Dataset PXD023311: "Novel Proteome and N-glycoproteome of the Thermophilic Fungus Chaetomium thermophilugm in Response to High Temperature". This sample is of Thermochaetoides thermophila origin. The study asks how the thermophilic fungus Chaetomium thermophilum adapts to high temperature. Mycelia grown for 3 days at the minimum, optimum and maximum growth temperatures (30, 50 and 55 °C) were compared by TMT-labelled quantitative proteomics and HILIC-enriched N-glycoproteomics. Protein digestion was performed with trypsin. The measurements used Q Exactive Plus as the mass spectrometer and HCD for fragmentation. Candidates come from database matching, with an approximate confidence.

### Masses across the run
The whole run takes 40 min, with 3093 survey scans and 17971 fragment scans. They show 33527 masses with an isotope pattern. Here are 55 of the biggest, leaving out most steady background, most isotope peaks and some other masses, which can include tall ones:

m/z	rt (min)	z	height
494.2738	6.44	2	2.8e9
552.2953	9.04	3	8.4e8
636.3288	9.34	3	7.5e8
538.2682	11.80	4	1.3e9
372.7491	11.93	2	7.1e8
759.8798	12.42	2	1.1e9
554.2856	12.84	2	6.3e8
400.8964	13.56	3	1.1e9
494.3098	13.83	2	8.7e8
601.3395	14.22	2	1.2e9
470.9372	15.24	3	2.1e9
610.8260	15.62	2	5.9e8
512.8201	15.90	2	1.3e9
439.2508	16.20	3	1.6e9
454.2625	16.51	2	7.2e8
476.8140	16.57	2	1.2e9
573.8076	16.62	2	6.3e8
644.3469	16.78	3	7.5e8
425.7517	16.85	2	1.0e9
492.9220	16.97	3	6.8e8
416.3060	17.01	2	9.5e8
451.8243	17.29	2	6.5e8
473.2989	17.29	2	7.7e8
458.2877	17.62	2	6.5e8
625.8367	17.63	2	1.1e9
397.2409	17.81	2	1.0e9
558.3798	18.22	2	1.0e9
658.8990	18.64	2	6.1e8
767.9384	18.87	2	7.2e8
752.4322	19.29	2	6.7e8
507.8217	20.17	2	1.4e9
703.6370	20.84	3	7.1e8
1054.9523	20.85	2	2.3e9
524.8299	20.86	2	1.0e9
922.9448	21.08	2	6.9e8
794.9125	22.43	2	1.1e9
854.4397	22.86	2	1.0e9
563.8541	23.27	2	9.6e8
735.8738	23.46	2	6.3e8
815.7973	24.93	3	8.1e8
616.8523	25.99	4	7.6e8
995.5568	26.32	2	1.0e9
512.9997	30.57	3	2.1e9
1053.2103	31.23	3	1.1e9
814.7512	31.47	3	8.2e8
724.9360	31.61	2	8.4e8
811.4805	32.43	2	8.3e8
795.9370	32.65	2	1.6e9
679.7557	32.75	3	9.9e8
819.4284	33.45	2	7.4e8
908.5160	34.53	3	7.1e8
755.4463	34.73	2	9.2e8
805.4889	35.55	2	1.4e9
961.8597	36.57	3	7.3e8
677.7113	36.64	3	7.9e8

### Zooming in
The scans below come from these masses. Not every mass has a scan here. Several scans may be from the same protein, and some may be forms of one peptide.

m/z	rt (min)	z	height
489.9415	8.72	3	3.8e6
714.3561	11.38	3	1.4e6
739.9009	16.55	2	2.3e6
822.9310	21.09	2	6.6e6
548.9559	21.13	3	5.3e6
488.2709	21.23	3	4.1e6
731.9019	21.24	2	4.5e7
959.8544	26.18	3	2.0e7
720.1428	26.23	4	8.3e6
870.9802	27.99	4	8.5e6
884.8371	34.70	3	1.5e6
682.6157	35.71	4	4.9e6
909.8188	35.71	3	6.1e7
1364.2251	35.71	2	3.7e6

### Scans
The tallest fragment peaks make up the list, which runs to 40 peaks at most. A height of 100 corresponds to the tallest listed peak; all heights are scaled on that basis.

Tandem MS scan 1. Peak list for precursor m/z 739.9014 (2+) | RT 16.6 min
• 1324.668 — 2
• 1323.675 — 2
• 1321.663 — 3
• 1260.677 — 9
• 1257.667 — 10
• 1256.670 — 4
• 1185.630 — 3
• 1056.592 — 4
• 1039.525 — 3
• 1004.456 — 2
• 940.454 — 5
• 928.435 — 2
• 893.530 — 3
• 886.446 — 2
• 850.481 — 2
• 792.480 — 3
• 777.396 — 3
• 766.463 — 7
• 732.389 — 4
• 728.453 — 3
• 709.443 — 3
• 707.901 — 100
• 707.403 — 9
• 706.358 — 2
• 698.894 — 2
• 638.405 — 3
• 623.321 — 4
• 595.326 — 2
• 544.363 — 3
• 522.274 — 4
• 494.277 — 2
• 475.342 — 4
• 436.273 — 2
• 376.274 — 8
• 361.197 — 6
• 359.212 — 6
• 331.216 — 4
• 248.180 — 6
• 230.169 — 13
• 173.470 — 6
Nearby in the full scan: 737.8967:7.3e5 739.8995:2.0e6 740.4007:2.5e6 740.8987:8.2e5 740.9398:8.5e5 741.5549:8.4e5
Peptide call: (tmt)-EYTM(ox)AYVK(tmt)
Confidence in the match: secure, 99%
Source protein: Uncharacterized protein (CTHT_0025970, G0S697, Chaetomium thermophilum)
Peak labels: cleaved tag at 230.169 | a1+ at 331.216 | b1+ at 359.212 | y1+ at 376.274 | y2+ at 475.342 | a2+ at 494.277 | b2+ at 522.274 | a3+ at 595.326 | b3+ at 623.321 | y3+ at 638.405 | b4-CH4SO+ at 706.358 | p-CH4SO++ at 707.901 | y4+ at 709.443 | b5-CH4SO+ at 777.396 | y5-CH4SO+ at 792.480 | y6-CH4SO+ at 893.530 | b6-CH4SO+ at 940.454 | b6+ at 1004.456 | b7-CH4SO+ at 1039.525 | y7-CH4SO+ at 1056.592

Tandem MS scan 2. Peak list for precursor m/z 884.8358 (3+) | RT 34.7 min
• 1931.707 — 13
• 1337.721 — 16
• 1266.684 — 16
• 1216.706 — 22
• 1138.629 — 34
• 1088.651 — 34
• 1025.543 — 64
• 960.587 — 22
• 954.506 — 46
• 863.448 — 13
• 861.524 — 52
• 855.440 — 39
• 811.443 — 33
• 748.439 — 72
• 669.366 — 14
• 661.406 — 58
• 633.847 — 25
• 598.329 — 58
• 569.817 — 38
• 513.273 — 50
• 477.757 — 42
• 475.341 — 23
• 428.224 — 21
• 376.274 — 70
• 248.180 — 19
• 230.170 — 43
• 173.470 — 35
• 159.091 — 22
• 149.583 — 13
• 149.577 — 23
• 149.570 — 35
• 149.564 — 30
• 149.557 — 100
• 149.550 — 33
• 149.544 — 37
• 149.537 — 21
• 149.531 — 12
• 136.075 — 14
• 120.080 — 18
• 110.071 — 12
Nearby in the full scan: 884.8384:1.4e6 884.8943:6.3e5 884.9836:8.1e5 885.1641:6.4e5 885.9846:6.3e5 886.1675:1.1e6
Peptide call: unknown

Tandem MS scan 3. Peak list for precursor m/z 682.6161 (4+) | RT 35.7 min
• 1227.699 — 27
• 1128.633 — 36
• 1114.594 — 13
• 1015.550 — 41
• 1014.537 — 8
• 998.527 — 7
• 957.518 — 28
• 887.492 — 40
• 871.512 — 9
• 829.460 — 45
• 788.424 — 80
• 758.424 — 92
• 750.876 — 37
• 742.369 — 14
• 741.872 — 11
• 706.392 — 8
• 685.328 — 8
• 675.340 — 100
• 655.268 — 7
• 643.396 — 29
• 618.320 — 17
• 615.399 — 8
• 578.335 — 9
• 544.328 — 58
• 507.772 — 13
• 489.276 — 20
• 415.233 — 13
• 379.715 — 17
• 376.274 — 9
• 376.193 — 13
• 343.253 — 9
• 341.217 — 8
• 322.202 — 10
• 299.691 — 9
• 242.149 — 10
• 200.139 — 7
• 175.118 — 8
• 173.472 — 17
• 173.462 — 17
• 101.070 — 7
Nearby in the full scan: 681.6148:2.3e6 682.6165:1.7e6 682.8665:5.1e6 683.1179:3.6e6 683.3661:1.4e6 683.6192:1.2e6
Peptide call: (tmt)-ISNVDAQGSGDNIVIQVIGEISNR
Confidence in the match: secure, 99%
Source protein: Uncharacterized protein (CTHT_0025970, G0S697, Chaetomium thermophilum)
Peak labels: imm. Q at 101.070 | y1+ at 175.118 | int. IQ at 242.149 | int. VIQ at 341.217 | b1+ at 343.253 | y3+ at 376.193 | y4+ at 489.276 | b3+ at 544.328 | a4+ at 615.399 | y5+ at 618.320 | b4+ at 643.396 | y6+ at 675.340 | b5+ at 758.424 | y7+ at 788.424 | b6+ at 829.460 | y8+ at 887.492 | b7+ at 957.518 | y9-NH3+ at 998.527 | b8+ at 1014.537 | y9+ at 1015.550 | y10+ at 1128.633 | y11+ at 1227.699

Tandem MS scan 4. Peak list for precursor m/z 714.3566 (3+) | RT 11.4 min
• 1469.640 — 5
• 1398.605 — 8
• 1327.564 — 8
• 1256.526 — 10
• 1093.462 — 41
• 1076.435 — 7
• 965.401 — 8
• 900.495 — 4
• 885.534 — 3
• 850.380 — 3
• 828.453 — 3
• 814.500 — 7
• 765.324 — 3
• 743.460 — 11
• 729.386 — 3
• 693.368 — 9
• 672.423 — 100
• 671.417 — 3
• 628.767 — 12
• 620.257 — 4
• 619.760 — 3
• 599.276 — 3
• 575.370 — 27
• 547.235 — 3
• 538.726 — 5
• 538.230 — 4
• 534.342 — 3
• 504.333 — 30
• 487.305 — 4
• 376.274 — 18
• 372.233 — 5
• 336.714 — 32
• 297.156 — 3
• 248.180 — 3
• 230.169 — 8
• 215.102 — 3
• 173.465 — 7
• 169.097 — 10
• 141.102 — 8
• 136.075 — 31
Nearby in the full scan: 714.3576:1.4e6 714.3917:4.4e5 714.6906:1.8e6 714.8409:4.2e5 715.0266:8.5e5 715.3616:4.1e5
Peptide call: (ac)-ATNGNVNHDQYAAAPAQK(tmt)
Confidence in the match: secure, 99%
Source protein: Uncharacterized protein (CTHT_0025970, G0S697, Chaetomium thermophilum)
Peak labels: imm. Y at 136.075 | int. AP-CO at 141.102 | int. AP at 169.097 | b2+ at 215.102 | cleaved tag at 230.169 | int. PAQ at 297.156 | y4++ at 336.714 | y5++ at 372.233 | y1+ at 376.274 | y2-NH3+ at 487.305 | y2+ at 504.333 | b10-H2O++ at 538.230 | b10-NH3++ at 538.726 | b10++ at 547.235 | y3+ at 575.370 | b6+ at 599.276 | b11-H2O++ at 619.760 | b11-NH3++ at 620.257 | b11++ at 628.767 | y4+ at 672.423 | y5+ at 743.460 | y6+ at 814.500 | b8+ at 850.380 | y7+ at 885.534 | b9+ at 965.401 | b10-NH3+ at 1076.435 | b10+ at 1093.462 | b11+ at 1256.526 | b12+ at 1327.564 | b13+ at 1398.605 | b14+ at 1469.640

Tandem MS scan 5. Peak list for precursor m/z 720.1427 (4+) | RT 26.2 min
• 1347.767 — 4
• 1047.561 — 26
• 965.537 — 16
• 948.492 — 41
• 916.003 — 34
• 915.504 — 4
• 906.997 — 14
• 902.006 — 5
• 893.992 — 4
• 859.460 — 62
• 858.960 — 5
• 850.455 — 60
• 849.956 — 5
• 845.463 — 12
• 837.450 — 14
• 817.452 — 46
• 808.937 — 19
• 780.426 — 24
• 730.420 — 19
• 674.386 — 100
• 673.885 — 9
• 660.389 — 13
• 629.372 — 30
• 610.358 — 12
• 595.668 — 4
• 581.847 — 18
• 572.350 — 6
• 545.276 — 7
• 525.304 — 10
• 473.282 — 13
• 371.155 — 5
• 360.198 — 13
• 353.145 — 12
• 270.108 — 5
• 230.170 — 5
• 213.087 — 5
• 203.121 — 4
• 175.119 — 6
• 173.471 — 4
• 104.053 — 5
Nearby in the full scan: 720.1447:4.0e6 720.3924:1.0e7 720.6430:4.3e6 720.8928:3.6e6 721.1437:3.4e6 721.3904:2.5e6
Peptide call: (tmt)-EADK(tmt)FLGQPDGTIVMSTGVIGQR
Confidence in the match: secure, 99%
Source protein: Arginine biosynthesis bifunctional protein ArgJ, mitochondrial (CTHT_0066530, G0SGJ3, Chaetomium thermophilum)
Peak labels: imm. M at 104.053 | y1+ at 175.119 | int. PD at 213.087 | cleaved tag at 230.170 | int. PDG at 270.108 | y3+ at 360.198 | int. PDGT at 371.155 | y4+ at 473.282 | b5++ at 525.304 | b3+ at 545.276 | y5+ at 572.350 | b6++ at 581.847 | b7++ at 610.358 | y6+ at 629.372 | b8++ at 674.386 | y7+ at 730.420 | b10++ at 780.426 | b11++ at 808.937 | y8+ at 817.452 | b12-H2O++ at 850.455 | b12++ at 859.460 | b13-H2O++ at 906.997 | b13++ at 916.003 | y9+ at 948.492 | b14++ at 965.537 | y10+ at 1047.561 | b8+ at 1347.767

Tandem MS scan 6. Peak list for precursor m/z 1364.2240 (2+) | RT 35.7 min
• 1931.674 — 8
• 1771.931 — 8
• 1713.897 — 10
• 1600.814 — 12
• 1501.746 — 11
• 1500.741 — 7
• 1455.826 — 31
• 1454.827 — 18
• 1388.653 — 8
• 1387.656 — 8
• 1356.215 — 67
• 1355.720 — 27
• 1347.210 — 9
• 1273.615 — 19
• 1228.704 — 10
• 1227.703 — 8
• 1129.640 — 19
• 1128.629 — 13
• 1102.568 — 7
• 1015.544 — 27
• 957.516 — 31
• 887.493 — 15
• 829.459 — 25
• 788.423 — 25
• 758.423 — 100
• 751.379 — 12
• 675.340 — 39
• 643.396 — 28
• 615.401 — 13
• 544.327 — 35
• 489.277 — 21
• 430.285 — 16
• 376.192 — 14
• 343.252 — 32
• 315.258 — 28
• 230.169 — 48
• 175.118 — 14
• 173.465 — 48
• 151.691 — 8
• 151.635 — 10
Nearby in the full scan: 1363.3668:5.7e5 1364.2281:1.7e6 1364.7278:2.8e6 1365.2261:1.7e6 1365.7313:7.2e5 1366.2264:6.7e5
The same neutral mass as scan 3, at another charge and at about the same time. The peaks in common include that scan's y3+, y4+, y6+, y7+, y8+, y9+, y10+ and y11+.
Peptide call: (tmt)-ISNVDAQGSGDNIVIQVIGEISNR
Confidence in the match: secure, 99%
Source protein: Uncharacterized protein (CTHT_0025970, G0S697, Chaetomium thermophilum)
Peak labels: y1+ at 175.118 | cleaved tag at 230.169 | a1+ at 315.258 | b1+ at 343.252 | y3+ at 376.192 | b2+ at 430.285 | y4+ at 489.277 | b3+ at 544.327 | a4+ at 615.401 | b4+ at 643.396 | y6+ at 675.340 | b5+ at 758.423 | y7+ at 788.423 | b6+ at 829.459 | y8+ at 887.493 | b7+ at 957.516 | y9+ at 1015.544 | y10+ at 1128.629 | y11+ at 1227.703 | y11+ M+1 at 1228.704 | b11+ at 1273.615 | p-NH3++ at 1355.720 | p-NH3++ M+1 at 1356.215 | b12+ at 1387.656 | b12+ M+1 at 1388.653 | y13+ at 1454.827 | y13+ M+1 at 1455.826 | b13+ at 1500.741 | b13+ M+1 at 1501.746 | y16+ at 1713.897

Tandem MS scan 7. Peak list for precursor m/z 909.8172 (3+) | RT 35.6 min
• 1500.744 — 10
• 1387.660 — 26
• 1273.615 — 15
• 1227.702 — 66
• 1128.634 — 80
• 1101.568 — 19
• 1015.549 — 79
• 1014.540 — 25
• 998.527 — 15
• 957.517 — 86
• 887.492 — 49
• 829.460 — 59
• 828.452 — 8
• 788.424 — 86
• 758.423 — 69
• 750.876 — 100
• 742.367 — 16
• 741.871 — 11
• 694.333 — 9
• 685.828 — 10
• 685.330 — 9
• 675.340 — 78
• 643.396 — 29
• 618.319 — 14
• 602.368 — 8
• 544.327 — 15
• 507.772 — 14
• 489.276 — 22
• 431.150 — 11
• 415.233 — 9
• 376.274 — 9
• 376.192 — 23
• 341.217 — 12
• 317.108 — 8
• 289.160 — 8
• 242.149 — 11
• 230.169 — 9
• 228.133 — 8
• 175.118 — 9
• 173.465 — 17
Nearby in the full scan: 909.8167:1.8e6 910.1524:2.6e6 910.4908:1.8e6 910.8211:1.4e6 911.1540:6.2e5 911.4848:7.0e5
The same neutral mass as scan 6, at another charge and at about the same time. Shared peaks include that scan's y3+, y4+, y6+, y7+, y8+, y9+, y10+ and y11+.
Peptide call: (tmt)-ISNVDAQGSGDNIVIQVIGEISNR
Confidence in the match: secure, 99%
Source protein: Uncharacterized protein (CTHT_0025970, G0S697, Chaetomium thermophilum)
Peak labels: y1+ at 175.118 | int. NI at 228.133 | cleaved tag at 230.169 | int. IQ at 242.149 | y2+ at 289.160 | int. GSGD at 317.108 | int. VIQ at 341.217 | y3+ at 376.192 | y4+ at 489.276 | b3+ at 544.327 | y5+ at 618.319 | b4+ at 643.396 | y6+ at 675.340 | b5+ at 758.423 | y7+ at 788.424 | b6+ at 829.460 | y8+ at 887.492 | b7+ at 957.517 | y9-NH3+ at 998.527 | b8+ at 1014.540 | y9+ at 1015.549 | b9+ at 1101.568 | y10+ at 1128.634 | y11+ at 1227.702 | b11+ at 1273.615 | b12+ at 1387.660 | b13+ at 1500.744

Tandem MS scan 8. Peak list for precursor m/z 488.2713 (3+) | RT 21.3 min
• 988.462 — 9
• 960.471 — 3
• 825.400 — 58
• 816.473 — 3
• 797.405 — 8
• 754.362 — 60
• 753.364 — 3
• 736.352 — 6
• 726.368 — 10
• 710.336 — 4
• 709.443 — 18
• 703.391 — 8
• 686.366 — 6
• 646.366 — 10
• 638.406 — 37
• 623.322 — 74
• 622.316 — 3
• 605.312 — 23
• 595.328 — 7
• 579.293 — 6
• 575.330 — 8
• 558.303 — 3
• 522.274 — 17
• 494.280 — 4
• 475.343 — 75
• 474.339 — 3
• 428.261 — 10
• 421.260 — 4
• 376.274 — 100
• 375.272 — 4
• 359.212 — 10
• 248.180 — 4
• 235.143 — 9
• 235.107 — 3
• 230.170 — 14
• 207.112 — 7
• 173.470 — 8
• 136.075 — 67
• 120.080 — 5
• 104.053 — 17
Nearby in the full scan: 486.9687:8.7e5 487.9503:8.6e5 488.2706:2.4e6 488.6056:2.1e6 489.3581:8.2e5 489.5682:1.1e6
Compared with scan 1, the neutral mass is about 16.00 Da lighter. Recurring here: scan 1's b1+, b2+, b3+, y1+, y2+, y3+ and y4+. Moved by the same mass: that scan's b6+ to 988.462.
Peptide call: (tmt)-EYTMAYVK(tmt)
Confidence in the match: secure, 99%
Source protein: Uncharacterized protein (CTHT_0025970, G0S697, Chaetomium thermophilum)
Peak labels: imm. M at 104.053 | imm. Y at 136.075 | int. AY-CO at 207.112 | cleaved tag at 230.170 | int. AY at 235.107 | b1+ at 359.212 | y1+ at 376.274 | y2+ at 475.343 | a2+ at 494.280 | b2+ at 522.274 | a3+ at 595.328 | b3-H2O+ at 605.312 | b3+ at 623.322 | y3+ at 638.406 | y4+ at 709.443 | a4+ at 726.368 | b4-H2O+ at 736.352 | b4+ at 754.362 | a5+ at 797.405 | b5+ at 825.400 | a6+ at 960.471 | b6+ at 988.462

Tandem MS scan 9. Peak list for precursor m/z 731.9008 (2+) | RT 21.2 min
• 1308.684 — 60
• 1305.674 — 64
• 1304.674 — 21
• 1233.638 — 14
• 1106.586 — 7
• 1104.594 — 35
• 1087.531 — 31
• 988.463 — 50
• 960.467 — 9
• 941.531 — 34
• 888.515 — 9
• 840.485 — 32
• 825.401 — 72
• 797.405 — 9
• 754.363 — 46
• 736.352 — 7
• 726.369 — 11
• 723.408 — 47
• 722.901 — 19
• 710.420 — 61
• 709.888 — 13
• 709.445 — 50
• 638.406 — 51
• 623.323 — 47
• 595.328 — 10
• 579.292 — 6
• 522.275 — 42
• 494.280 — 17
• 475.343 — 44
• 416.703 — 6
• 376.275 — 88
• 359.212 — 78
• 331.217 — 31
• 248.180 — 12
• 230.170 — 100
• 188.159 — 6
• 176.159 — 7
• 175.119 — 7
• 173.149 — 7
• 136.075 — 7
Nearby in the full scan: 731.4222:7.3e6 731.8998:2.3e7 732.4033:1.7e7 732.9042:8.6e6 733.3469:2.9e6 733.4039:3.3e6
Same neutral mass as scan 8, in a different charge state and at about the same time. The peaks in common include scan 8's b3+, b4+, b5+, b6+, y1+, y2+, y3+ and y4+.
Peptide call: (tmt)-EYTMAYVK(tmt)
Confidence in the match: secure, 99%
Source protein: Uncharacterized protein (CTHT_0025970, G0S697, Chaetomium thermophilum)
Peak labels: imm. Y at 136.075 | cleaved tag at 230.170 | a1+ at 331.217 | b1+ at 359.212 | y1+ at 376.275 | y2+ at 475.343 | a2+ at 494.280 | b2+ at 522.275 | a3+ at 595.328 | b3+ at 623.323 | y3+ at 638.406 | y4+ at 709.445 | p-H2O++ at 722.901 | a4+ at 726.369 | b4-H2O+ at 736.352 | b4+ at 754.363 | a5+ at 797.405 | b5+ at 825.401 | y5+ at 840.485 | y6+ at 941.531 | a6+ at 960.467 | b6+ at 988.463 | b7+ at 1087.531 | y7+ at 1104.594

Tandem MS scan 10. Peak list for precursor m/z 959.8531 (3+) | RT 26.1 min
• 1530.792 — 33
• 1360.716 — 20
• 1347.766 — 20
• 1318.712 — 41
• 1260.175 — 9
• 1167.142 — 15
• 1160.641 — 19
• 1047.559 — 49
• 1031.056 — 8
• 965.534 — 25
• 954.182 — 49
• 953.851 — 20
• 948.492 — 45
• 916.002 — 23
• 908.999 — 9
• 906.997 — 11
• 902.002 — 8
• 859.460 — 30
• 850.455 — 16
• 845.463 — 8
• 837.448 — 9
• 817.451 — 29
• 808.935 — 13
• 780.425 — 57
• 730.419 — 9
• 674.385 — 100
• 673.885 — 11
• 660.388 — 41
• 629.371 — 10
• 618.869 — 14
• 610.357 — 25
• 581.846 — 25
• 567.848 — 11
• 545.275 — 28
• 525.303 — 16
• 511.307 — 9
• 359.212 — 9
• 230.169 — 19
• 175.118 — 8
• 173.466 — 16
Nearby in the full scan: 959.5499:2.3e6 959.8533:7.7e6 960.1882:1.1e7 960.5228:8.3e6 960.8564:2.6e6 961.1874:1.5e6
The same neutral mass as scan 5, in a different charge state and at about the same time. The peaks in common include that scan's b13++, b14++, y1+, y6+, y7+, y8+, y9+ and y10+.
Peptide call: (tmt)-EADK(tmt)FLGQPDGTIVMSTGVIGQR
Confidence in the match: secure, 99%
Source protein: Arginine biosynthesis bifunctional protein ArgJ, mitochondrial (CTHT_0066530, G0SGJ3, Chaetomium thermophilum)
Peak labels: y1+ at 175.118 | cleaved tag at 230.169 | b1+ at 359.212 | b5++ at 525.303 | b3+ at 545.275 | b6++ at 581.846 | b7++ at 610.357 | y6+ at 629.371 | b8++ at 674.385 | y7+ at 730.419 | b10++ at 780.425 | b11++ at 808.935 | y8+ at 817.451 | b12-H2O++ at 850.455 | b12++ at 859.460 | b13-H2O++ at 906.997 | b13++ at 916.002 | y9+ at 948.492 | p-H2O+++ at 953.851 | p-NH3+++ at 954.182 | b14++ at 965.534 | b15++ at 1031.056 | y10+ at 1047.559 | y11+ at 1160.641 | y20++ at 1167.142 | y22++ at 1260.175 | y13+ at 1318.712 | b8+ at 1347.766 | y15+ at 1530.792

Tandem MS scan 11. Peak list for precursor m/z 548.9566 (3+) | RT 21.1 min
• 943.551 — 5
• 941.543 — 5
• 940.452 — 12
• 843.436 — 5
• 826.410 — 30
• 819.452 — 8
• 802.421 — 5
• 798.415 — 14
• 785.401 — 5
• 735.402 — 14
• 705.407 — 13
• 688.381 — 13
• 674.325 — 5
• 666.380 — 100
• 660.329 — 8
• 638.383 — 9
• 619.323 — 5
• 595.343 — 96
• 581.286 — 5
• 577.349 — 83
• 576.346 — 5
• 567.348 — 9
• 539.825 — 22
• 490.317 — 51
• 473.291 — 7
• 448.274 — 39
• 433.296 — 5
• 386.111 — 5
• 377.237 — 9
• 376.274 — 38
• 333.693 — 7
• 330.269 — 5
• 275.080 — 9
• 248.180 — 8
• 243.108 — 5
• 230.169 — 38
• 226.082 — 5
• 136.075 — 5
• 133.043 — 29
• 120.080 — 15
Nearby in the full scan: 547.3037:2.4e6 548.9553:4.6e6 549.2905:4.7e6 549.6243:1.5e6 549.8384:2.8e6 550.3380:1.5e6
Peptide call: (tmt)-FAFAC(cam)NQSNK(tmt)
Confidence in the match: secure, 99%
Source protein: Arginine biosynthesis bifunctional protein ArgJ, mitochondrial (CTHT_0066530, G0SGJ3, Chaetomium thermophilum)
Peak labels: imm. F at 120.080 | imm. C(cam) at 133.043 | cleaved tag at 230.169 | int. NQ at 243.108 | int. C(cam)N at 275.080 | y1+ at 376.274 | b1+ at 377.237 | b2+ at 448.274 | y2-NH3+ at 473.291 | y2+ at 490.317 | a3+ at 567.348 | y3+ at 577.349 | b3+ at 595.343 | a4+ at 638.383 | b4+ at 666.380 | y4-NH3+ at 688.381 | y4+ at 705.407 | a5+ at 798.415 | y5-NH3+ at 802.421 | y5+ at 819.452 | b5+ at 826.410 | b6+ at 940.452

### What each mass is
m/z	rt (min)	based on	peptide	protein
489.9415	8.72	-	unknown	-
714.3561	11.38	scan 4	(ac)-ATNGNVNHDQYAAAPAQK(tmt)	Uncharacterized protein (G0S697)
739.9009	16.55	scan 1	(tmt)-EYTM(ox)AYVK(tmt)	Uncharacterized protein (G0S697)
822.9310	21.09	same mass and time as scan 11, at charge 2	(tmt)-FAFAC(cam)NQSNK(tmt)	Arginine biosynthesis bifunctional protein ArgJ, mitochondrial (G0SGJ3)
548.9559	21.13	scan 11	(tmt)-FAFAC(cam)NQSNK(tmt)	Arginine biosynthesis bifunctional protein ArgJ, mitochondrial (G0SGJ3)
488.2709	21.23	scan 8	(tmt)-EYTMAYVK(tmt)	Uncharacterized protein (G0S697)
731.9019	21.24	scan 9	(tmt)-EYTMAYVK(tmt)	Uncharacterized protein (G0S697)
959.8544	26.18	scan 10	(tmt)-EADK(tmt)FLGQPDGTIVMSTGVIGQR	Arginine biosynthesis bifunctional protein ArgJ, mitochondrial (G0SGJ3)
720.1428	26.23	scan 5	(tmt)-EADK(tmt)FLGQPDGTIVMSTGVIGQR	Arginine biosynthesis bifunctional protein ArgJ, mitochondrial (G0SGJ3)
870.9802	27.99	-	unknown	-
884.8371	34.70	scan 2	unknown	-
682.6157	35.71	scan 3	(tmt)-ISNVDAQGSGDNIVIQVIGEISNR	Uncharacterized protein (G0S697)
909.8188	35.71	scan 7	(tmt)-ISNVDAQGSGDNIVIQVIGEISNR	Uncharacterized protein (G0S697)
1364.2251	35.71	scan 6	(tmt)-ISNVDAQGSGDNIVIQVIGEISNR	Uncharacterized protein (G0S697)

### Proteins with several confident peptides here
- Scans 1, 3, 4, 6, 7, 8 and 9: 3 peptides of Uncharacterized protein (CTHT_0025970, G0S697, Chaetomium thermophilum). These scans cover residues 2-19, 105-128 and 398-405 of its 530 residues.
- Scans 5, 10 and 11: 2 peptides of Arginine biosynthesis bifunctional protein ArgJ, mitochondrial (CTHT_0066530, G0SGJ3, Chaetomium thermophilum). These scans cover residues 164-186 and 610-619 of its 803 residues.